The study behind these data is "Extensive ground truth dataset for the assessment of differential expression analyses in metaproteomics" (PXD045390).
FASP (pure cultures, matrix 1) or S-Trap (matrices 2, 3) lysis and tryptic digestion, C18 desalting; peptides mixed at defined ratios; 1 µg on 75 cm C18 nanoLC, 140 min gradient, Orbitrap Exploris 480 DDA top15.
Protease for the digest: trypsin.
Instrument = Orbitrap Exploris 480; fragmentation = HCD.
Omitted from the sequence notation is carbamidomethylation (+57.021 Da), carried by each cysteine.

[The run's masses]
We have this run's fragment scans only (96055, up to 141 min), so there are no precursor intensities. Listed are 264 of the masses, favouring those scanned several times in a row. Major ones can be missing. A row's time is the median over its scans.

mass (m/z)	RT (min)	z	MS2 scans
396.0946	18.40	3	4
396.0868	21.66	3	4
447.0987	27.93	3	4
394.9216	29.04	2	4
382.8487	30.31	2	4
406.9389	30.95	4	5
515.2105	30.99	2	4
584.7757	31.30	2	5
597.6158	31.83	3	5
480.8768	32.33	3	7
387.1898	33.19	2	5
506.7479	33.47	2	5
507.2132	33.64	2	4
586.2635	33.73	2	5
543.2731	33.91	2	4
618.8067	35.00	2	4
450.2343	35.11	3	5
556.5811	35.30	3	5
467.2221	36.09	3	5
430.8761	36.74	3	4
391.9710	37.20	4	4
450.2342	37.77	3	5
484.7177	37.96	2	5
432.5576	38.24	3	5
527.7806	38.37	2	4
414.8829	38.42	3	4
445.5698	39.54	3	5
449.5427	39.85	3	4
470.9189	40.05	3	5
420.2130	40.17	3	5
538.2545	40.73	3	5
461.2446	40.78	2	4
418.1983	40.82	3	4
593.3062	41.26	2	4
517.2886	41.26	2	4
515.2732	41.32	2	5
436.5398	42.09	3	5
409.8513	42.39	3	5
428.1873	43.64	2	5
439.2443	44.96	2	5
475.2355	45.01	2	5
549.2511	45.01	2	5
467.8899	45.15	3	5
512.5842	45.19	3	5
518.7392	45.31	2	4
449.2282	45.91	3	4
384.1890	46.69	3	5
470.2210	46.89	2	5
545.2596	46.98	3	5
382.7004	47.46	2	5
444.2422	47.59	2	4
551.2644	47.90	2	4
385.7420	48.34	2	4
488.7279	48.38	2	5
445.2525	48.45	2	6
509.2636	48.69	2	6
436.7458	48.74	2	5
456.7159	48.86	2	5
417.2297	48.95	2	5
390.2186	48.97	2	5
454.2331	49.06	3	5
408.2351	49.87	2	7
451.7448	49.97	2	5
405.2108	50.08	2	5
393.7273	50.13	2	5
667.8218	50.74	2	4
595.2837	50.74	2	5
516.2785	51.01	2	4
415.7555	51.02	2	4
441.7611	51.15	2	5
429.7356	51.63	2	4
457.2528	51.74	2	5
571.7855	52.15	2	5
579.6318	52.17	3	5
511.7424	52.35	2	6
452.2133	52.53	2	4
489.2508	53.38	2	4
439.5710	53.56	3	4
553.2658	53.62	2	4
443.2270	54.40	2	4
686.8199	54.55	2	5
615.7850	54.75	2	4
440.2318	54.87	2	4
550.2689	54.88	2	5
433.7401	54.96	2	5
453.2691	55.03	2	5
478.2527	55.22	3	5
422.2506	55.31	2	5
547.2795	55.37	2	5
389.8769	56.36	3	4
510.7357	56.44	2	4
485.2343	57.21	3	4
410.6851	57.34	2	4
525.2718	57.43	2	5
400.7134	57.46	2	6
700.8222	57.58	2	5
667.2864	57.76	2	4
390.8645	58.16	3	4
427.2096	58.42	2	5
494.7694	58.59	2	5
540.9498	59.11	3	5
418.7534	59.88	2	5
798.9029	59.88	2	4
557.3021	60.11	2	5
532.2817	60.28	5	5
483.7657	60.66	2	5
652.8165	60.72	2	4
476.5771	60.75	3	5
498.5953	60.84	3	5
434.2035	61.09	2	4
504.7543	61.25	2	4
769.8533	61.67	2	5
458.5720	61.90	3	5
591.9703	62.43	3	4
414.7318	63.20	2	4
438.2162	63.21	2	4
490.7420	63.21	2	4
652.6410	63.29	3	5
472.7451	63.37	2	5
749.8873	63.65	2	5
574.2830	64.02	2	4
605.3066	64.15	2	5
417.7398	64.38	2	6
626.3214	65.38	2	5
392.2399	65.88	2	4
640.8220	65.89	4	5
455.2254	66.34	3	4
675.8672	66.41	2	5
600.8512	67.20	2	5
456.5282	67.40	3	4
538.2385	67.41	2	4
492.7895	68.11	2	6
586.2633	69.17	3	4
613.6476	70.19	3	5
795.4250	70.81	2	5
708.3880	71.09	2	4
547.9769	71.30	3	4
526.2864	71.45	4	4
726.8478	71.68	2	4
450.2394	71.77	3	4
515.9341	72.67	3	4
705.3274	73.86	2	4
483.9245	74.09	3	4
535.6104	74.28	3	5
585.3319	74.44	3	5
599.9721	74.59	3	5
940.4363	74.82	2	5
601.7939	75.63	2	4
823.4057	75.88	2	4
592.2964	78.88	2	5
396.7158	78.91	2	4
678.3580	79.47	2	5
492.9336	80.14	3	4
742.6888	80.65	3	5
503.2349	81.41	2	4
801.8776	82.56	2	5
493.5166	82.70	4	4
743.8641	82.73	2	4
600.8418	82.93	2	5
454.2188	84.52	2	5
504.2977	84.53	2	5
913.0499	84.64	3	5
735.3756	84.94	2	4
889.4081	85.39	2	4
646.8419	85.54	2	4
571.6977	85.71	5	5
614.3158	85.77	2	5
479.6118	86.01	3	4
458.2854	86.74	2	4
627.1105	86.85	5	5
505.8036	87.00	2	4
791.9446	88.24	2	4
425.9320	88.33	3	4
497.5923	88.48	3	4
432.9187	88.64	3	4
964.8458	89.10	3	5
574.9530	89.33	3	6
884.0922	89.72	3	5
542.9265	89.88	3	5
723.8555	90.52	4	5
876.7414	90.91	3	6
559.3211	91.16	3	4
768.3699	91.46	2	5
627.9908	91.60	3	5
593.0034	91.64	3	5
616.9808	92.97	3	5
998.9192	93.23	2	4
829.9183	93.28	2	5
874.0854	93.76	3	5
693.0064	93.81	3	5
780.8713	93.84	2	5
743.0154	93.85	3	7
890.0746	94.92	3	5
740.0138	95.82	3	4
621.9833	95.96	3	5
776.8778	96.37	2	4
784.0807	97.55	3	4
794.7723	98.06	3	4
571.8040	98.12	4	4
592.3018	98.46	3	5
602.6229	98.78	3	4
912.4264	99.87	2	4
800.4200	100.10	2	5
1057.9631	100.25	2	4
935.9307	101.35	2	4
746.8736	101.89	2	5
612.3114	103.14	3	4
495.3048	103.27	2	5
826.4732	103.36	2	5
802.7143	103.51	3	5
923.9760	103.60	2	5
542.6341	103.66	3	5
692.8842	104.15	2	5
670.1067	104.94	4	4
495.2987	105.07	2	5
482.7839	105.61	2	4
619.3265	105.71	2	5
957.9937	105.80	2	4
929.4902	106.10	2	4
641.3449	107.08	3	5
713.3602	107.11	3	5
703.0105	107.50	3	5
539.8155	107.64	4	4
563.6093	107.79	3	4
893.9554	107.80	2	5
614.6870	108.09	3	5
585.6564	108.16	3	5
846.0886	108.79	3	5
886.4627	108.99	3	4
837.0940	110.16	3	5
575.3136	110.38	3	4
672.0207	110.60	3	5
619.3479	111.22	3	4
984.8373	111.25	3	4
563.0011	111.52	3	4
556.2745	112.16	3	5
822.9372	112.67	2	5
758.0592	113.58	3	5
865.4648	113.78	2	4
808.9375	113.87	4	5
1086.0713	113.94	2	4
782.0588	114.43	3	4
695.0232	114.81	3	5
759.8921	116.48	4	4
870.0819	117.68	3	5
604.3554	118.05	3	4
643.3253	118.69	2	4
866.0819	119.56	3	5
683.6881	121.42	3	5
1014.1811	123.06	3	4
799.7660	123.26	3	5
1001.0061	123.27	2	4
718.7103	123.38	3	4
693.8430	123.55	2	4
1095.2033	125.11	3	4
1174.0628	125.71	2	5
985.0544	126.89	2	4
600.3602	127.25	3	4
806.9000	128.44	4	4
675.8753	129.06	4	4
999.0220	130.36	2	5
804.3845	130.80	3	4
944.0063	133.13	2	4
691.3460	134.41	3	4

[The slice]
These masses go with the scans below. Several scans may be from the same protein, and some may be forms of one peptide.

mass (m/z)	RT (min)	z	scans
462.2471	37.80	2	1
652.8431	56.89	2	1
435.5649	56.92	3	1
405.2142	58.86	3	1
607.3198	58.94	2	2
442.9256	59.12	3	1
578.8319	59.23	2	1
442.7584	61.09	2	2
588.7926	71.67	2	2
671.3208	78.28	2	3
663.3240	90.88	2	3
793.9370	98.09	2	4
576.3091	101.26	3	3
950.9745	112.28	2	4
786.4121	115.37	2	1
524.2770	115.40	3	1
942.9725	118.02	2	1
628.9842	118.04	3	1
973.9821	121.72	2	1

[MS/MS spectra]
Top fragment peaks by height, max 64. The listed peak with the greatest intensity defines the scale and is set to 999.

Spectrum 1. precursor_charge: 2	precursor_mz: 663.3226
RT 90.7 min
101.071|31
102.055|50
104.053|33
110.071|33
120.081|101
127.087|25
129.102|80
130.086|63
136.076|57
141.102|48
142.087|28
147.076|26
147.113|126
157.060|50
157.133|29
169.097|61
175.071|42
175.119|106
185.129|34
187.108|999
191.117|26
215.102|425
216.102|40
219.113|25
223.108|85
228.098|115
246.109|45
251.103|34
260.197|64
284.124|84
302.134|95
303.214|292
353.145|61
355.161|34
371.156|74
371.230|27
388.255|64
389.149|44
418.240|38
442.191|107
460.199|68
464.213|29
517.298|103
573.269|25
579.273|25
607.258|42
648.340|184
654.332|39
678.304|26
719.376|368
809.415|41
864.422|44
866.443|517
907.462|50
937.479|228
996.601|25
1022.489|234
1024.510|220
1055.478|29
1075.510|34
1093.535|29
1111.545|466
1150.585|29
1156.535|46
Fragment annotation: 147.113 [y1 +K], 260.197 [y2 +I], 388.255 [y3 +Q], 517.298 [y4 +E], 648.340 [y5 +M], 719.376 [y6 +A], 866.443 [y7 +F], 937.479 [y8 +A], 1024.510 [y9 +S], 1111.545 [y10 +S], 215.102 [b2 +DV], 302.134 [b3 +S], 460.199 [b5 +SA], 678.304 [b7 +FA], 129.102 [y1-H2O], 130.086 [y1-NH3], 371.230 [y3-NH3], 1093.535 [y10-H2O], 284.124 [b3-H2O], 371.156 [b4-H2O], 442.191 [b5-H2O], 187.108 [a2], 147.076 [SS-CO internal], 157.060 [SS-H2O internal], 175.071 [SS internal], 191.117 [AF-CO internal], 219.113 [AF internal], 228.098 [SSA-H2O internal], 246.109 [SSA internal], 389.149 [MEQ internal], 101.071 [Imm-Q], 102.055 [Imm-E], 104.053 [Imm-M], 120.081 [Imm-F]
Best candidate: DVSSAFAMEQIK
Estimated confidence: 99%
Lower-ranked matches: none found

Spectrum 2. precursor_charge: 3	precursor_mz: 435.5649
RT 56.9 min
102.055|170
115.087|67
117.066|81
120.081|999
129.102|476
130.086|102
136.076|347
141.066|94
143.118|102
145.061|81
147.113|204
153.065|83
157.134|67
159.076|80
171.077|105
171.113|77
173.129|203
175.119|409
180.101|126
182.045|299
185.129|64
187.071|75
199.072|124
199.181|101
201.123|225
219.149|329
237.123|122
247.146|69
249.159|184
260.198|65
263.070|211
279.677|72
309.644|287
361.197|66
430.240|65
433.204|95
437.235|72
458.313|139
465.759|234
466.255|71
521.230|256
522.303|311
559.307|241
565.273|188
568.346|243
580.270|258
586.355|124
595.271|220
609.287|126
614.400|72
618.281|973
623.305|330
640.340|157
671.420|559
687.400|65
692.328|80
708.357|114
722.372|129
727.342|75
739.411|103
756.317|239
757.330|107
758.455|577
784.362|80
Fragment annotation: 175.119 [y1 +R], 361.197 [y2 +W], 521.230 [y3 +C], 618.281 [y4 +P], 309.644 [y4^2], 586.355 [b6], 687.400 [b7 +T], 568.346 [b6-H2O]
Best candidate: KVGLSTTPCWR
Estimated confidence: 99%
Lower-ranked matches: none found
Probable second peptide in the scan: SGFFEER (2+), giving 145.061 [b2], 433.204 [y3], 580.270 [y4], 727.342 [y5], 784.362 [y6]

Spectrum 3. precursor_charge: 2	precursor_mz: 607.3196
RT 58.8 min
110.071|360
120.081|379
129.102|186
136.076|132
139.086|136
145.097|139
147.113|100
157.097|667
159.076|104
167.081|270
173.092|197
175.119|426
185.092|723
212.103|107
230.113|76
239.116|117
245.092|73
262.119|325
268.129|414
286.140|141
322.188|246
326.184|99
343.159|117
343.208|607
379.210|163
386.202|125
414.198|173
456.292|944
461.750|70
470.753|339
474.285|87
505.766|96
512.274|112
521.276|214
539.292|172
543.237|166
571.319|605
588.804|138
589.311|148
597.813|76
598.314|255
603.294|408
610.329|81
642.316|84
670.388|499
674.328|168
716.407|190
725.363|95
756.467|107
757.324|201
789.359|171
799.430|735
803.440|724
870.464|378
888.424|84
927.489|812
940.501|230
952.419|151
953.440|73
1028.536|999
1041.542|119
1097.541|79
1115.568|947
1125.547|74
Fragment annotation: 175.119 [y1 +R], 474.285 [y3 +WL], 716.407 [y5 +IE], 803.440 [y6 +S], 940.501 [y7 +H], 470.753 [y7^2], 1041.542 [y8 +T], 521.276 [y8^2], 173.092 [b2 +TA], 461.750 [y7-H2O^2], 512.274 [y8-H2O^2], 145.097 [a2], 598.314 [p-H2O^2], 110.071 [Imm-H]
Best candidate: TATHSIEWLR
Estimated confidence: 99%
Lower-ranked matches: none found
Probable second peptide in the scan: FNYDAPSPM[+15.9949]R (2+), giving 262.119 [b2], 603.294 [y5], 674.328 [y6], 789.359 [y7], 952.419 [y8]

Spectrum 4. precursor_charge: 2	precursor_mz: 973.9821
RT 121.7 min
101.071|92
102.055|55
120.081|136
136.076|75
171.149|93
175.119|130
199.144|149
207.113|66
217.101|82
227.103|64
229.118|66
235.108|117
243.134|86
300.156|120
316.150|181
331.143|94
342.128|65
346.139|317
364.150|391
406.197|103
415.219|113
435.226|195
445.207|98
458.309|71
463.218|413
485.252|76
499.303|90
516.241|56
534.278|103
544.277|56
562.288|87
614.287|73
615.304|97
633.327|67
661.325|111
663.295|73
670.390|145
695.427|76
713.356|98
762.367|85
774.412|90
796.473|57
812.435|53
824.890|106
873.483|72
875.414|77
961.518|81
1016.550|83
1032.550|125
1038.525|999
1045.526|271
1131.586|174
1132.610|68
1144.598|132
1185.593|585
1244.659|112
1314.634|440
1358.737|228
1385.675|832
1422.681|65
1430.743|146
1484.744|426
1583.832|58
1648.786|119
Fragment annotation: 175.119 [y1 +R], 485.252 [y3 +FY], 614.287 [y4 +E], 713.356 [y5 +V], 812.435 [y6 +V], 1038.525 [y8 +PE], 1185.593 [y9 +F], 1314.634 [y10 +E], 1385.675 [y11 +A], 1484.744 [y12 +V], 235.108 [b2 +FS], 364.150 [b3 +E], 463.218 [b4 +V], 562.288 [b5 +V], 633.327 [b6 +A], 762.367 [b7 +E], 346.139 [b3-H2O], 445.207 [b4-H2O], 544.277 [b5-H2O], 207.113 [a2], 435.226 [a4], 171.149 [VV-CO internal], 199.144 [VV internal], 227.103 [PE internal], 229.118 [EV internal], 300.156 [VAE internal], 316.150 [SEV internal], 415.219 [SEVV internal], 102.055 [Imm-E], 120.081 [Imm-F], 136.076 [Imm-Y]
Best candidate: FSEVVAEFPEVVEFYR
Estimated confidence: 99%
Lower-ranked matches: none found

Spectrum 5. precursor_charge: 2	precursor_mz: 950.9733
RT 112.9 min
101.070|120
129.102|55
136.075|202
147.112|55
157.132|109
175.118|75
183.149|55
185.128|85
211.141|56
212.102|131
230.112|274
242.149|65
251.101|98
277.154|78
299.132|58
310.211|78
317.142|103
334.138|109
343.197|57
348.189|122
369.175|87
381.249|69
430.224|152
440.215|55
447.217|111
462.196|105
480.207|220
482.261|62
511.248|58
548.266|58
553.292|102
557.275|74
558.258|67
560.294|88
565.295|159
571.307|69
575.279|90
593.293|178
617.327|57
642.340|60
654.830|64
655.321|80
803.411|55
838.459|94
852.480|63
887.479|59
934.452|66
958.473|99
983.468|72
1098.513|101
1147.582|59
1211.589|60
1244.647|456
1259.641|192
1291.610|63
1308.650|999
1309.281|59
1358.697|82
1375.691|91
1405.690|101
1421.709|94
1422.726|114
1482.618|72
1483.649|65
Fragment annotation: 147.112 [y1 +K], 447.217 [y4 +DNA], 560.294 [y5 +L], 983.468 [y8 +YM[+15.9949]I], 1098.513 [y9 +D], 1211.589 [y10 +L], 1308.650 [y11 +P], 654.830 [y11^2], 1421.709 [y12 +L], 251.101 [b2 +YS], 480.207 [b4 +TQ], 593.293 [b5 +L], 129.102 [y1-H2O], 803.411 [y7-NH3], 1244.647 [y11-CH4SO], 1291.610 [y11-NH3], 334.138 [b3-H2O], 462.196 [b4-H2O], 575.279 [b5-H2O], 565.295 [a5], 299.132 [STQ-H2O internal], 317.142 [STQ internal], 343.197 [TQL internal], 101.070 [Imm-Q], 136.075 [Imm-Y]
Best candidate: YSTQLPLDYM[+15.9949]ILDNAK
Estimated confidence: 50%
Lower-ranked matches: YSTQLPLDYM[+15.9949]LLDNAK (confidence 50%)
Leucine and isoleucine cannot be told apart here.

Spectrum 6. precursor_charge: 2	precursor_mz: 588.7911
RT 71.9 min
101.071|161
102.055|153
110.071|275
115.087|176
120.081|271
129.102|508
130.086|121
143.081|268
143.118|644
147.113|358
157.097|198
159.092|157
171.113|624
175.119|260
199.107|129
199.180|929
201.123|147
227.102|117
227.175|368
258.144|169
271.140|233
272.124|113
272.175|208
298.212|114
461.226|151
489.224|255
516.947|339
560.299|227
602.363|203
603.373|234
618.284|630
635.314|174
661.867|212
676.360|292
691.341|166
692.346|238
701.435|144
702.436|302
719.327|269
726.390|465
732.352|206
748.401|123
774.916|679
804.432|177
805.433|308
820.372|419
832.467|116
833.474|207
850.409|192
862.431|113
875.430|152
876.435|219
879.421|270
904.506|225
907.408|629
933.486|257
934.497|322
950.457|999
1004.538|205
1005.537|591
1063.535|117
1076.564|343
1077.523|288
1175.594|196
Fragment annotation: 175.119 [y1 +R], 618.284 [y4 +PCW], 719.327 [y5 +T], 820.372 [y6 +T], 907.408 [y7 +S], 1077.523 [y9 +GL], 157.097 [b2 +VG], 129.102 [a2], 159.092 [Imm-W]
Best candidate: VGLSTTPCWR
Estimated confidence: 90%
Lower-ranked matches: none found

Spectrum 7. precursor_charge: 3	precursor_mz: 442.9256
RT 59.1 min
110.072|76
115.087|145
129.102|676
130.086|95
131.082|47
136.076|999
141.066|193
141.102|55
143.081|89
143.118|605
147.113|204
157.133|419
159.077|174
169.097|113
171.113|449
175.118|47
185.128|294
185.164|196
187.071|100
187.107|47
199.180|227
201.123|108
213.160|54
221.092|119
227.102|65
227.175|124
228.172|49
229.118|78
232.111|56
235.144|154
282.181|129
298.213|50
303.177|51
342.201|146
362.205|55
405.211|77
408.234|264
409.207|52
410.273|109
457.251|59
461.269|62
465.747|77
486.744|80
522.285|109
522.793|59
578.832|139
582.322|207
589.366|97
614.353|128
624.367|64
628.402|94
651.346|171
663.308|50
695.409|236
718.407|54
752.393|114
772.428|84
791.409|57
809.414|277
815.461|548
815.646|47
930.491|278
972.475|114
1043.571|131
Fragment annotation: 147.113 [y1 +K], 362.205 [y3 +NT], 461.269 [y4 +V], 589.366 [y5 +K], 718.407 [y6 +E], 815.461 [y7 +P], 408.234 [y7^2], 930.491 [y8 +D], 465.747 [y8^2], 1043.571 [y9 +L], 522.285 [y9^2], 578.832 [y10^2 +I], 614.353 [y11^2 +A], 171.113 [b2 +VA], 129.102 [y1-H2O], 130.086 [y1-NH3], 582.322 [b11-NH3^2], 143.118 [a2], 298.213 [AIL internal], 342.201 [ILD internal]
Best candidate: VAILDPEKVNTK
Estimated confidence: 99%
Lower-ranked matches: none found

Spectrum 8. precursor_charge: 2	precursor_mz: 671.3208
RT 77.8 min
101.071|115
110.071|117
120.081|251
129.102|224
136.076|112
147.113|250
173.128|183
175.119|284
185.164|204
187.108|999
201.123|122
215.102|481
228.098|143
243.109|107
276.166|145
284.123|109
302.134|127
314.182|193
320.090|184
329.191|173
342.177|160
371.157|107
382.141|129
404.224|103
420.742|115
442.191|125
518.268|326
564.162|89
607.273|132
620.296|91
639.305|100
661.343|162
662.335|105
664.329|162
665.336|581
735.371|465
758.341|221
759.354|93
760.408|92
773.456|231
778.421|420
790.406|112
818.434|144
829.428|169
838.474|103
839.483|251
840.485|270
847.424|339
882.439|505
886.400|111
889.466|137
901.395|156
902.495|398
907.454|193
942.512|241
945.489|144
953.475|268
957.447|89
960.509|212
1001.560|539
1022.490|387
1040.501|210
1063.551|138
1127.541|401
Compared with scan 1, the neutral mass is about 16.00 Da heavier. The peaks in common include that scan's b2, b3 and y1. Shifted by that mass: scan 1's y5 to 664.329, y6 to 735.371, y7 to 882.439, y8 to 953.475, y9 to 1040.501.
Fragment annotation: 147.113 [y1 +K], 664.329 [y5], 735.371 [y6 +A], 882.439 [y7 +F], 953.475 [y8 +A], 1040.501 [y9 +S], 1127.541 [y10 +S], 215.102 [b2 +DV], 302.134 [b3 +S], 607.273 [b6 +SAF], 129.102 [y1-H2O], 818.434 [y7-CH4SO], 1022.490 [y9-H2O], 284.123 [b3-H2O], 371.157 [b4-H2O], 442.191 [b5-H2O], 187.108 [a2], 101.071 [Imm-Q], 120.081 [Imm-F]
Best candidate: DVSSAFAM[+15.9949]EQIK
Estimated confidence: 99%
Lower-ranked matches: none found
Probable second peptide in the scan: GAGGVVESGELVIR (2+), giving 175.119 [y1], 243.109 [b4], 342.177 [b5], 773.456 [y7], 902.495 [y8], 1001.560 [y9]

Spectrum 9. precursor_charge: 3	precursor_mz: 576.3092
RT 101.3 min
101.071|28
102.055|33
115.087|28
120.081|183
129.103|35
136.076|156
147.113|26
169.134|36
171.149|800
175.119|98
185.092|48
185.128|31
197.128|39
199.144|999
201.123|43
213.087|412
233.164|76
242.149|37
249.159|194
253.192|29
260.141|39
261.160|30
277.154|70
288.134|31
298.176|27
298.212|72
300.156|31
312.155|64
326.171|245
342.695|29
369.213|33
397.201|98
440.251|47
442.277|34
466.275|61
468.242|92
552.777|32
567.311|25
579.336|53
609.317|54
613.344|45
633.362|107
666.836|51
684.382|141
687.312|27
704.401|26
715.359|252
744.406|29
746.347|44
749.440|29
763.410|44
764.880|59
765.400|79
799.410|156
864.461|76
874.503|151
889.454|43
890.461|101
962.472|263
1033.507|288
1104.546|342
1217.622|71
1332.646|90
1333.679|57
Fragment annotation: 175.119 [y1 +R], 466.275 [y3 +YK], 613.344 [y4 +F], 684.382 [y5 +A], 342.695 [y5^2], 799.410 [y6 +D], 962.472 [y7 +Y], 1033.507 [y8 +A], 1104.546 [y9 +A], 552.777 [y9^2], 1217.622 [y10 +I], 609.317 [y10^2], 1332.646 [y11 +D], 666.836 [y11^2], 715.359 [y12^2 +P], 199.144 [b2 +VV], 298.212 [b3 +V], 171.149 [a2], 169.134 [VP-CO internal], 185.092 [PD-CO internal], 185.128 [IA internal], 197.128 [VP internal], 213.087 [PD internal], 300.156 [DIA internal], 312.155 [VPD internal], 326.171 [PDI internal], 468.242 [PDIAA internal], 120.081 [Imm-F], 136.076 [Imm-Y]
Best candidate: VVVPDIAAYDAFYKR
Estimated confidence: 99%
Lower-ranked matches: none found

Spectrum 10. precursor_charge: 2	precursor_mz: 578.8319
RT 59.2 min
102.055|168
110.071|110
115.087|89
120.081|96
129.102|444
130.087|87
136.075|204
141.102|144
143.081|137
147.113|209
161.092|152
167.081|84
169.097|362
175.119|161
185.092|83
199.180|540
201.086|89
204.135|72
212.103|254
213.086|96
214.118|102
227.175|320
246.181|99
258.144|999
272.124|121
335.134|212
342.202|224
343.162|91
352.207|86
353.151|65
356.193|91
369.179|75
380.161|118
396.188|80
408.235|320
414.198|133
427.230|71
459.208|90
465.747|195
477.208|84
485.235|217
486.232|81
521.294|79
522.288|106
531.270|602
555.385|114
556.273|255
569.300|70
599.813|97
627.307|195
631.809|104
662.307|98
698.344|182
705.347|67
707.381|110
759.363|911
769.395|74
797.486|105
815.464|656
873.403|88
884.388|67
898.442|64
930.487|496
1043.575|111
Relative to scan 7, the neutral mass is about 170.11 Da lighter. Recurring here: scan 7's y1, y7, y7^2, y8, y8^2, y9 and y9^2.
Fragment annotation: 147.113 [y1 +K], 815.464 [y7], 408.235 [y7^2], 930.487 [y8 +D], 465.747 [y8^2], 1043.575 [y9 +L], 522.288 [y9^2], 227.175 [b2 +IL], 342.202 [b3 +D], 129.102 [y1-H2O], 130.087 [y1-NH3], 199.180 [a2], 102.055 [Imm-E]
Best candidate: ILDPEKVNTK
Estimated confidence: 60%
Lower-ranked matches: something unlisted (confidence 40%)

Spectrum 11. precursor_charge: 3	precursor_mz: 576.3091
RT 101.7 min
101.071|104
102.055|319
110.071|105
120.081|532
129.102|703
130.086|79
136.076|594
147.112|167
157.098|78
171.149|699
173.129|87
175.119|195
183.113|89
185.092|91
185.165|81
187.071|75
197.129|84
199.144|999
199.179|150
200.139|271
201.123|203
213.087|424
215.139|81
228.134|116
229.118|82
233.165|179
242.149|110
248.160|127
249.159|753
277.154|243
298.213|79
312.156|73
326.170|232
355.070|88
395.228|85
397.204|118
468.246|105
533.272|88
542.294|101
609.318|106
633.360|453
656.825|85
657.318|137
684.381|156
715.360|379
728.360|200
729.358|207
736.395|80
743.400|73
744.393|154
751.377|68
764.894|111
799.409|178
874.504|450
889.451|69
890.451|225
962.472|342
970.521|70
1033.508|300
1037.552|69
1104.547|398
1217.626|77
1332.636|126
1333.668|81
Same precursor as scan 9 and at about the same time. The peaks in common include scan 9's y5, y6, y7, y8, y9, y10, y10^2 and y12^2.
Fragment annotation: 175.119 [y1 +R], 684.381 [y5], 799.409 [y6 +D], 962.472 [y7 +Y], 1033.508 [y8 +A], 1104.547 [y9 +A], 1217.626 [y10 +I], 609.318 [y10^2], 715.360 [y12^2 +PD], 764.894 [y13^2 +V], 199.144 [b2 +VV], 298.213 [b3 +V], 171.149 [a2], 312.156 [VPD internal], 326.170 [PDI internal], 468.246 [PDIAA internal], 120.081 [Imm-F], 136.076 [Imm-Y]
Best candidate: VVVPDIAAYDAFYKR
Estimated confidence: 99%
Lower-ranked matches: none found

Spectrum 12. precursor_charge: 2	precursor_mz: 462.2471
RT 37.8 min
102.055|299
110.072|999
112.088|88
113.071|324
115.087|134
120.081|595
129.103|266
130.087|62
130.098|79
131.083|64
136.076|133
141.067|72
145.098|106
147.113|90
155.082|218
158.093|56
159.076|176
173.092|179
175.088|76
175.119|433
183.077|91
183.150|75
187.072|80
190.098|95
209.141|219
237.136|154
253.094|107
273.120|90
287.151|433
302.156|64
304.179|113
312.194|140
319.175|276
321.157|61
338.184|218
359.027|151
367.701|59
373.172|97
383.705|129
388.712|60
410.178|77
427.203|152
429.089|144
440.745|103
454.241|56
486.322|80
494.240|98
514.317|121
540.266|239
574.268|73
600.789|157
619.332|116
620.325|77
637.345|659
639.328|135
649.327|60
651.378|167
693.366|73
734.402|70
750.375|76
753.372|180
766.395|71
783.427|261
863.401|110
Fragment annotation: nothing assigned
Best candidate: none found

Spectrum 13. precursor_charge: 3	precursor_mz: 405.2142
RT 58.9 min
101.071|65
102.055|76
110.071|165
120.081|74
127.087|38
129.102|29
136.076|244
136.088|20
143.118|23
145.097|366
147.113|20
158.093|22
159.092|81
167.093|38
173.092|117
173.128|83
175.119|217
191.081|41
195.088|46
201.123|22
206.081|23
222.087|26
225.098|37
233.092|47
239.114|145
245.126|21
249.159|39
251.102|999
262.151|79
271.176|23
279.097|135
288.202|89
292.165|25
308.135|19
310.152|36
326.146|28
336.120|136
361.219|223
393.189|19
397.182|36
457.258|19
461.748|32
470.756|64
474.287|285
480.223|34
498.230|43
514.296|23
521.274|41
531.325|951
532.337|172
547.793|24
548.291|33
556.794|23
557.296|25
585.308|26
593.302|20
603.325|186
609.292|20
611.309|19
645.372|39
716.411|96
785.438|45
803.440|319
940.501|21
Same neutral mass as scan 3, in a different charge state and at about the same time. The peaks in common include that scan's b2, y1, y3, y5, y6, y7, y7^2 and y8^2.
Fragment annotation: 175.119 [y1 +R], 288.202 [y2 +L], 474.287 [y3 +W], 603.325 [y4 +E], 716.411 [y5 +I], 803.440 [y6 +S], 940.501 [y7 +H], 470.756 [y7^2], 521.274 [y8^2 +T], 556.794 [y9^2 +A], 173.092 [b2 +TA], 498.230 [b5 +THS], 611.309 [b6 +I], 158.093 [y1-NH3], 271.176 [y2-NH3], 457.258 [y3-NH3], 585.308 [y4-H2O], 785.438 [y6-H2O], 461.748 [y7-H2O^2], 547.793 [y9-H2O^2], 548.291 [y9-NH3^2], 393.189 [b4-H2O], 480.223 [b5-H2O], 593.302 [b6-H2O], 145.097 [a2], 308.135 [THS-H2O internal], 310.152 [ATH internal], 326.146 [THS internal], 397.182 [ATHS internal], 102.055 [Imm-E], 110.071 [Imm-H], 159.092 [Imm-W], 557.296 [y9^2 iso1]
Best candidate: TATHSIEWLR
Estimated confidence: 99%
Lower-ranked matches: none found

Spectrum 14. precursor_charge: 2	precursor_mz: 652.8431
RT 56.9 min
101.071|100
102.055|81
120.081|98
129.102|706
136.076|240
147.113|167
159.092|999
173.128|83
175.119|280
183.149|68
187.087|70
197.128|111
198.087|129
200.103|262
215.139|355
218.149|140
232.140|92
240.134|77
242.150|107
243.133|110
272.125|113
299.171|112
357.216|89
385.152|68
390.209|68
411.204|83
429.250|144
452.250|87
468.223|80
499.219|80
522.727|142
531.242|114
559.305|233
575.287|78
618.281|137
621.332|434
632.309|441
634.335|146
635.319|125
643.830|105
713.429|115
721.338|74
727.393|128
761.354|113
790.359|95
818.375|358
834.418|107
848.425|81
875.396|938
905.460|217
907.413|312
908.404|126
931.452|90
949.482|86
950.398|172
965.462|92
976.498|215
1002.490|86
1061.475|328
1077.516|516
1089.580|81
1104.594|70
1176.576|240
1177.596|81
Relative to scan 6, the neutral mass is about 128.10 Da heavier. Recurring here: scan 6's y1, y4, y7 and y9.
Fragment annotation: 175.119 [y1 +R], 618.281 [y4 +PCW], 907.413 [y7 +STT], 1077.516 [y9 +GL], 1176.576 [y10 +V], 1002.490 [y8-H2O], 357.216 [VGLS internal], 159.092 [Imm-W]
Best candidate: KVGLSTTPCWR
Estimated confidence: 99%
Lower-ranked matches: none found
Probable second peptide in the scan: ELWGGEGNANTR (2+), giving 243.133 [b2], 390.209 [y3], 575.287 [y5], 632.309 [y6], 761.354 [y7], 818.375 [y8], 875.396 [y9], 1061.475 [y10]

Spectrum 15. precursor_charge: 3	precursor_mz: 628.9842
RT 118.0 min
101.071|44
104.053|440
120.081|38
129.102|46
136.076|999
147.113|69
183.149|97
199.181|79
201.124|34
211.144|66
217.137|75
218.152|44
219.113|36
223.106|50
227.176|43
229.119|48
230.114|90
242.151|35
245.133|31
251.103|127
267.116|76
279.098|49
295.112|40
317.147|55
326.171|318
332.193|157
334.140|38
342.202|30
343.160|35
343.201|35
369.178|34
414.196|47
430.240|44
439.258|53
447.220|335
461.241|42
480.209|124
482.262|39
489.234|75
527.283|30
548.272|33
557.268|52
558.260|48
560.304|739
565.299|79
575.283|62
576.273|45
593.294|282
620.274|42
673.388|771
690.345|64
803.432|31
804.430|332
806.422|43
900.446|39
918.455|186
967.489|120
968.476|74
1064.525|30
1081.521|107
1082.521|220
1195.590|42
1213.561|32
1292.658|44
Fragment annotation: 147.113 [y1 +K], 218.152 [y2 +A], 332.193 [y3 +N], 447.220 [y4 +D], 560.304 [y5 +L], 673.388 [y6 +I], 804.430 [y7 +M], 967.489 [y8 +Y], 1082.521 [y9 +D], 1292.658 [y11 +PL], 251.103 [b2 +YS], 480.209 [b4 +TQ], 593.294 [b5 +L], 690.345 [b6 +P], 803.432 [b7 +L], 918.455 [b8 +D], 1081.521 [b9 +Y], 129.102 [y1-H2O], 201.124 [y2-NH3], 334.140 [b3-H2O], 575.283 [b5-H2O], 900.446 [b8-H2O], 223.106 [a2], 565.299 [a5], 183.149 [LP-CO internal], 199.181 [IL-CO internal], 211.144 [LP internal], 217.137 [MI-CO internal], 227.176 [IL internal], 229.119 [LD internal], 230.114 [TQ internal], 242.151 [QL internal], 245.133 [MI internal], 267.116 [YM-CO internal], 279.098 [DY internal], 295.112 [YM internal], 317.147 [STQ internal], 326.171 [PLD internal], 342.202 [ILD internal], 343.160 [LDN internal], 343.201 [TQL internal], 414.196 [LDNA internal], 439.258 [LPLD internal], 489.234 [PLDY internal], 620.274 [PLDYM internal], 101.071 [Imm-Q], 104.053 [Imm-M], 136.076 [Imm-Y]
Best candidate: YSTQLPLDYMILDNAK
Estimated confidence: 50%
Lower-ranked matches: YSTQLPLDYMLLDNAK (confidence 50%)
Leucine and isoleucine cannot be told apart here.

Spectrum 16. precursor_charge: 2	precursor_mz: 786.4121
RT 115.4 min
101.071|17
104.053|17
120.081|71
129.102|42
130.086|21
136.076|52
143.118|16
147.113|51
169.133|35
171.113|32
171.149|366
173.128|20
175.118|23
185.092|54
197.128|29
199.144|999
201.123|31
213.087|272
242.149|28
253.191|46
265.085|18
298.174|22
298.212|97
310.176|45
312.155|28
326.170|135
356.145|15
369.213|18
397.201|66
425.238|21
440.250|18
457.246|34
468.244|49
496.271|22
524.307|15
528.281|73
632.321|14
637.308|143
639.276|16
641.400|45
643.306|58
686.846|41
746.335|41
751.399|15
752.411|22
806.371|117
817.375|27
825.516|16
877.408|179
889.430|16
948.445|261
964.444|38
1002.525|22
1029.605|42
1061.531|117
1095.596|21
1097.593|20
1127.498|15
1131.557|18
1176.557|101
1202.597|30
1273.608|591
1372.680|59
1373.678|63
Fragment annotation: 147.113 [y1 +K], 310.176 [y2 +Y], 457.246 [y3 +F], 528.281 [y4 +A], 643.306 [y5 +D], 806.371 [y6 +Y], 877.408 [y7 +A], 948.445 [y8 +A], 1061.531 [y9 +I], 1176.557 [y10 +D], 1273.608 [y11 +P], 637.308 [y11^2], 1372.680 [y12 +V], 686.846 [y12^2], 199.144 [b2 +VV], 298.212 [b3 +V], 129.102 [y1-H2O], 130.086 [y1-NH3], 171.149 [a2], 169.133 [VP-CO internal], 185.092 [PD-CO internal], 197.128 [VP internal], 213.087 [PD internal], 312.155 [VPD internal], 326.170 [PDI internal], 425.238 [VPDI internal], 468.244 [PDIAA internal], 120.081 [Imm-F], 136.076 [Imm-Y], 1373.678 [y12 iso1]
Best candidate: VVVPDIAAYDAFYK via the M+1 peak
Estimated confidence: 99%
Lower-ranked matches: none found

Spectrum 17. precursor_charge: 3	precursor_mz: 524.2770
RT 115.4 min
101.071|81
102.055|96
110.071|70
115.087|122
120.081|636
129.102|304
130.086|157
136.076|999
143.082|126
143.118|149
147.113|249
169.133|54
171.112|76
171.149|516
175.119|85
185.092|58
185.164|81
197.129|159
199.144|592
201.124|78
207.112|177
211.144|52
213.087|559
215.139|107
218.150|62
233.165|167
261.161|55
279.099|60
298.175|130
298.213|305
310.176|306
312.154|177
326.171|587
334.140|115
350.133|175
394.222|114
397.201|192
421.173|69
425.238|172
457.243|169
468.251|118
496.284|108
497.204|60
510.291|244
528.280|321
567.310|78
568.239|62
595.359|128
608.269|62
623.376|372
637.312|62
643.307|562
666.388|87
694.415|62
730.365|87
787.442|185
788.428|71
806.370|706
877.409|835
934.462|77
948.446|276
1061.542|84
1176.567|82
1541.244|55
Relative to scan 11, the neutral mass is about 156.10 Da lighter. Recurring here: scan 11's b2 and b3. Shifted by that mass: that scan's y5 to 528.280 (y4 here), y6 to 643.307 (y5 here), y7 to 806.370 (y6 here), y8 to 877.409 (y7 here), y9 to 948.446 (y8 here).
Fragment annotation: 147.113 [y1 +K], 310.176 [y2 +Y], 457.243 [y3 +F], 528.280 [y4 +A], 643.307 [y5 +D], 806.370 [y6 +Y], 877.409 [y7 +A], 948.446 [y8 +A], 1061.542 [y9 +I], 1176.567 [y10 +D], 637.312 [y11^2 +P], 199.144 [b2 +VV], 298.213 [b3 +V], 510.291 [b5 +PD], 623.376 [b6 +I], 694.415 [b7 +A], 129.102 [y1-H2O], 130.086 [y1-NH3], 171.149 [a2], 115.087 [AA-CO internal], 143.082 [AA internal], 169.133 [VP-CO internal], 185.092 [PD-CO internal], 197.129 [VP internal], 213.087 [PD internal], 279.099 [YD internal], 312.154 [VPD internal], 326.171 [PDI internal], 334.140 [DAF internal], 350.133 [AYD internal], 421.173 [AAYD internal], 425.238 [VPDI internal], 497.204 [YDAF internal], 120.081 [Imm-F], 136.076 [Imm-Y]
Best candidate: VVVPDIAAYDAFYK
Estimated confidence: 99%
Lower-ranked matches: none found

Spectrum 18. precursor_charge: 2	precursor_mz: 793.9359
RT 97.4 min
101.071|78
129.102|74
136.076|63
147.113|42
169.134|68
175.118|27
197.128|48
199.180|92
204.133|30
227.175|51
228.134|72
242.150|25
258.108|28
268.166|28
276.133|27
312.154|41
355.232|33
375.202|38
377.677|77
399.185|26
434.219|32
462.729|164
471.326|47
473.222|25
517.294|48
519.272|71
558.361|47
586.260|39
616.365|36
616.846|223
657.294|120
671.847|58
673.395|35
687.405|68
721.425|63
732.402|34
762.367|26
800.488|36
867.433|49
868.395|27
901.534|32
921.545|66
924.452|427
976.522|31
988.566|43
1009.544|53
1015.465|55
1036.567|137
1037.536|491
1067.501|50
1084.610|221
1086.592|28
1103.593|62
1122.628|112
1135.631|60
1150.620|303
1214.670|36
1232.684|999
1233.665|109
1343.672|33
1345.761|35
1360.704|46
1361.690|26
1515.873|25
Fragment annotation: 147.113 [y1 +K], 517.294 [y5], 616.365 [y6 +V], 687.405 [y7 +A], 800.488 [y8 +L], 901.534 [y9 +T], 988.566 [y10 +S], 1103.593 [y11 +D], 1360.704 [y13 +QE], 227.175 [b2 +LL], 355.232 [b3 +Q], 129.102 [y1-H2O], 1343.672 [y13-NH3], 671.847 [y13-H2O^2], 199.180 [a2], 101.071 [Imm-Q]
Best candidate: LLQEDSTLAVADLAK
Estimated confidence: 90%
Lower-ranked matches: none found
Probable second peptide in the scan: NRAEDAPIGLIPVDSLYSPVKK (3+), giving 471.326 [y4], 558.361 [y5], 586.260 [b5], 657.294 [b6], 721.425 [y6], 867.433 [b8], 921.545 [y8], 924.452 [b9], 1036.567 [y9], 1037.536 [b10], 1135.631 [y10], 1150.620 [b11], 1232.684 [y11], 1515.873 [y14]

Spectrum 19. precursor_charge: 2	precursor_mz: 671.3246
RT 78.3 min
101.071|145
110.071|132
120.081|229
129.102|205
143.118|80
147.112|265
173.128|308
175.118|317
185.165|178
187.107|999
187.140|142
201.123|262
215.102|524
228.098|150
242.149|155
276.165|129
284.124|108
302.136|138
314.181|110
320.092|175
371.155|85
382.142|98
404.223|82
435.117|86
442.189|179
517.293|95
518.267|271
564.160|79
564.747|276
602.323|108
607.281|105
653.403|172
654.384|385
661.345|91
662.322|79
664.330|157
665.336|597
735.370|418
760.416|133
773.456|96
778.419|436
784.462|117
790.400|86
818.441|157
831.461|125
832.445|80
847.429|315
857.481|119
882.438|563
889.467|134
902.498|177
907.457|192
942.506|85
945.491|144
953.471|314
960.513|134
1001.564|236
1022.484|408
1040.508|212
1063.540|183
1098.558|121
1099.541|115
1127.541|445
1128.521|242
The same precursor as scan 8 and at about the same time. The peaks in common include scan 8's b6, y1, y5, y6, y7, y8, y9 and y10.
Fragment annotation: 147.112 [y1 +K], 517.293 [y4 +EQI], 664.330 [y5 +M[+15.9949]], 735.370 [y6 +A], 882.438 [y7 +F], 953.471 [y8 +A], 1040.508 [y9 +S], 1127.541 [y10 +S], 215.102 [b2 +DV], 302.136 [b3 +S], 607.281 [b6 +SAF], 129.102 [y1-H2O], 818.441 [y7-CH4SO], 1022.484 [y9-H2O], 1063.540 [y10-CH4SO], 284.124 [b3-H2O], 371.155 [b4-H2O], 442.189 [b5-H2O], 187.107 [a2], 662.322 [p-H2O^2], 101.071 [Imm-Q], 120.081 [Imm-F]
Best candidate: DVSSAFAM[+15.9949]EQIK
Estimated confidence: 99%
Lower-ranked matches: none found

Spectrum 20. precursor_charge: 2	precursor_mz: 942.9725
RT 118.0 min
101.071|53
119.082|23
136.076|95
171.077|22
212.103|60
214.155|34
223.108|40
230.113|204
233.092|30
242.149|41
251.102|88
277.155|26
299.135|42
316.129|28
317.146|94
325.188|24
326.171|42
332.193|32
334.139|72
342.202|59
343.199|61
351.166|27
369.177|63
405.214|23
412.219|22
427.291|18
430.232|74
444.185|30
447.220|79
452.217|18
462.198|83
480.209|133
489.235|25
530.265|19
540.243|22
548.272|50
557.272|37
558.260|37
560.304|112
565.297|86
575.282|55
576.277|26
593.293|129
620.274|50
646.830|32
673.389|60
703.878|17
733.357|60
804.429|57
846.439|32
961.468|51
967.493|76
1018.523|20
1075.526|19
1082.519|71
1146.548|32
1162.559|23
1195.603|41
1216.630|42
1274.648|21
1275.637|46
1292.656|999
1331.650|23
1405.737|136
Fragment annotation: 332.193 [y3 +NAK], 447.220 [y4 +D], 560.304 [y5 +L], 673.389 [y6 +I], 804.429 [y7 +M], 967.493 [y8 +Y], 1082.519 [y9 +D], 1195.603 [y10 +L], 1292.656 [y11 +P], 646.830 [y11^2], 1405.737 [y12 +L], 251.102 [b2 +YS], 480.209 [b4 +TQ], 593.293 [b5 +L], 1274.648 [y11-H2O], 1275.637 [y11-NH3], 233.092 [b2-H2O], 334.139 [b3-H2O], 462.198 [b4-H2O], 575.282 [b5-H2O], 223.108 [a2], 452.217 [a4], 565.297 [a5], 212.103 [TQ-H2O internal], 214.155 [QL-CO internal], 230.113 [TQ internal], 242.149 [QL internal], 299.135 [STQ-H2O internal], 317.146 [STQ internal], 325.188 [TQL-H2O internal], 326.171 [PLD internal], 343.199 [TQL internal], 430.232 [STQL internal], 489.235 [PLDY internal], 620.274 [PLDYM internal], 733.357 [PLDYMI internal], 101.071 [Imm-Q], 136.076 [Imm-Y]
Best candidate: YSTQLPLDYMILDNAK
Estimated confidence: 50%
Lower-ranked matches: YSTQLPLDYMLLDNAK (confidence 50%)
Leucine and isoleucine cannot be told apart here.
Probable second peptide in the scan: LLDIVDPTPQTVDALM[+15.9949]K (2+), giving 342.202 [b3], 1018.523 [y9], 1216.630 [y11], 1331.650 [y12]

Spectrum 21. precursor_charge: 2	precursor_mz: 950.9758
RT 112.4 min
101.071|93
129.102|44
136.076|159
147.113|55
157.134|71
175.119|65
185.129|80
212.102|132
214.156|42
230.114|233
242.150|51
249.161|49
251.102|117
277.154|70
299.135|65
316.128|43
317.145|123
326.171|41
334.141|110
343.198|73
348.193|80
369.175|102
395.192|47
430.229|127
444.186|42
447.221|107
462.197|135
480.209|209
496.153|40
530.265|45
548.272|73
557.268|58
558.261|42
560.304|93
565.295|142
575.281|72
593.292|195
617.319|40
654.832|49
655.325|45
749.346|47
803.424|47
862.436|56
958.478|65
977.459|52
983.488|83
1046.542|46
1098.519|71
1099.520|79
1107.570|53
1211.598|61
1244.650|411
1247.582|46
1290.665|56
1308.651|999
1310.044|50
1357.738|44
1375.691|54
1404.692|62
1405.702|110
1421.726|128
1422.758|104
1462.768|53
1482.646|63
Fragment annotation: 147.113 [y1 +K], 447.221 [y4 +DNA], 560.304 [y5 +L], 983.488 [y8 +YM[+15.9949]I], 1098.519 [y9 +D], 1211.598 [y10 +L], 1308.651 [y11 +P], 654.832 [y11^2], 1421.726 [y12 +L], 251.102 [b2 +YS], 480.209 [b4 +TQ], 593.292 [b5 +L], 803.424 [b7 +PL], 129.102 [y1-H2O], 1244.650 [y11-CH4SO], 1357.738 [y12-CH4SO], 1404.692 [y12-NH3], 334.141 [b3-H2O], 462.197 [b4-H2O], 575.281 [b5-H2O], 565.295 [a5], 212.102 [TQ-H2O internal], 214.156 [QL-CO internal], 230.114 [TQ internal], 242.150 [QL internal], 299.135 [STQ-H2O internal], 317.145 [STQ internal], 326.171 [PLD internal], 343.198 [TQL internal], 430.229 [STQL internal], 101.071 [Imm-Q], 136.076 [Imm-Y], 1099.520 [y9 iso1]
Best candidate: YSTQLPLDYM[+15.9949]ILDNAK
Estimated confidence: 50%
Lower-ranked matches: YSTQLPLDYM[+15.9949]LLDNAK (confidence 50%)
Leucine and isoleucine cannot be told apart here.

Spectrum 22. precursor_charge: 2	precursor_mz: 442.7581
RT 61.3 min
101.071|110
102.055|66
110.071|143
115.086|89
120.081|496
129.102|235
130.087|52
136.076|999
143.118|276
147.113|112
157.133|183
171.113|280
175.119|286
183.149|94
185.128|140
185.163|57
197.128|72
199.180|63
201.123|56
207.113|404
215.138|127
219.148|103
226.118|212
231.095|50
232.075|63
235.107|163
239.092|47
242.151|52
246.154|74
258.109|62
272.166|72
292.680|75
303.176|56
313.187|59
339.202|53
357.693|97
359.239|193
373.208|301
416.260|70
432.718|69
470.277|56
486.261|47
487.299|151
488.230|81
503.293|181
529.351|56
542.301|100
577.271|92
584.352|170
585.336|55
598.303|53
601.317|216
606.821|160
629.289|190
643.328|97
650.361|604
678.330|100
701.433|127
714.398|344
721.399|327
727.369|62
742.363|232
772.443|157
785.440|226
Against scan 7, the neutral mass is about 442.25 Da lighter. The peaks in common include that scan's b2 and y1. Shifted by that mass: that scan's y7 to 373.208 (y3 here), y8 to 488.230 (y4 here), y9 to 601.317 (y5 here).
Fragment annotation: 147.113 [y1 +K], 373.208 [y3 +PE], 488.230 [y4 +D], 601.317 [y5 +L], 714.398 [y6 +I], 785.440 [y7 +A], 171.113 [b2 +VA], 129.102 [y1-H2O], 130.087 [y1-NH3], 143.118 [a2], 102.055 [Imm-E]
Best candidate: VAILDPEK
Estimated confidence: 98%
Lower-ranked matches: none found
Probable second peptide in the scan: LEDRDLPQLAR (3+), giving 175.119 [y1], 246.154 [y2], 359.239 [y3], 487.299 [y4], 584.352 [y5], 629.289 [b5]

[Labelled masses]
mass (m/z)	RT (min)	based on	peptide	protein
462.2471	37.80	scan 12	no label	-
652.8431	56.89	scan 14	KVGLSTTPCWR	AsnC family transcriptional regulator (Q1MFK9)
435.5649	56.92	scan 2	KVGLSTTPCWR	AsnC family transcriptional regulator (Q1MFK9)
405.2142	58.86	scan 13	TATHSIEWLR	AsnC family transcriptional regulator (Q1MFK9)
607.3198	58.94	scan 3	TATHSIEWLR	AsnC family transcriptional regulator (Q1MFK9)
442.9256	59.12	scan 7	VAILDPEKVNTK	AsnC family transcriptional regulator (Q1MFK9)
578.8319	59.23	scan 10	ILDPEKVNTK (uncertain)	AsnC family transcriptional regulator (Q1MFK9), if the peptide is right
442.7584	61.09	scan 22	VAILDPEK	AsnC family transcriptional regulator (Q1MFK9)
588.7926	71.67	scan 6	VGLSTTPCWR	AsnC family transcriptional regulator (Q1MFK9)
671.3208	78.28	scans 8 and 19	DVSSAFAM[+15.9949]EQIK	AsnC family transcriptional regulator (Q1MFK9)
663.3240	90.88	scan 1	DVSSAFAMEQIK	AsnC family transcriptional regulator (Q1MFK9)
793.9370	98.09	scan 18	LLQEDSTLAVADLAK	AsnC family transcriptional regulator (Q1MFK9)
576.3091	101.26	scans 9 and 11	VVVPDIAAYDAFYKR	AsnC family transcriptional regulator (Q1MFK9)
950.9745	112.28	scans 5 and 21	YSTQLPLDYM[+15.9949]ILDNAK (I or L uncertain)	AsnC family transcriptional regulator (Q1MFK9)
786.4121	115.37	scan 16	VVVPDIAAYDAFYK via the M+1 peak	AsnC family transcriptional regulator (Q1MFK9)
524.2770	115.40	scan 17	VVVPDIAAYDAFYK	AsnC family transcriptional regulator (Q1MFK9)
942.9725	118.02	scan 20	YSTQLPLDYMILDNAK (I or L uncertain)	AsnC family transcriptional regulator (Q1MFK9)
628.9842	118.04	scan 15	YSTQLPLDYMILDNAK (I or L uncertain)	AsnC family transcriptional regulator (Q1MFK9)
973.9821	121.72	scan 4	FSEVVAEFPEVVEFYR	AsnC family transcriptional regulator (Q1MFK9)

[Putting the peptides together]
- Scans 1, 2, 3, 4, 5, 6, 7, 8, 9, 11, 13, 14, 15, 16, 17, 18, 19, 20, 21 and 22: 11 peptides of AsnC family transcriptional regulator (RL2776, Q1MFK9, Rhizobium johnstonii). These scans cover residues 11-36, 51-62, 71-80, 82-97, 108-122 and 131-158 of its 162 residues. Scan 10 may belong here too.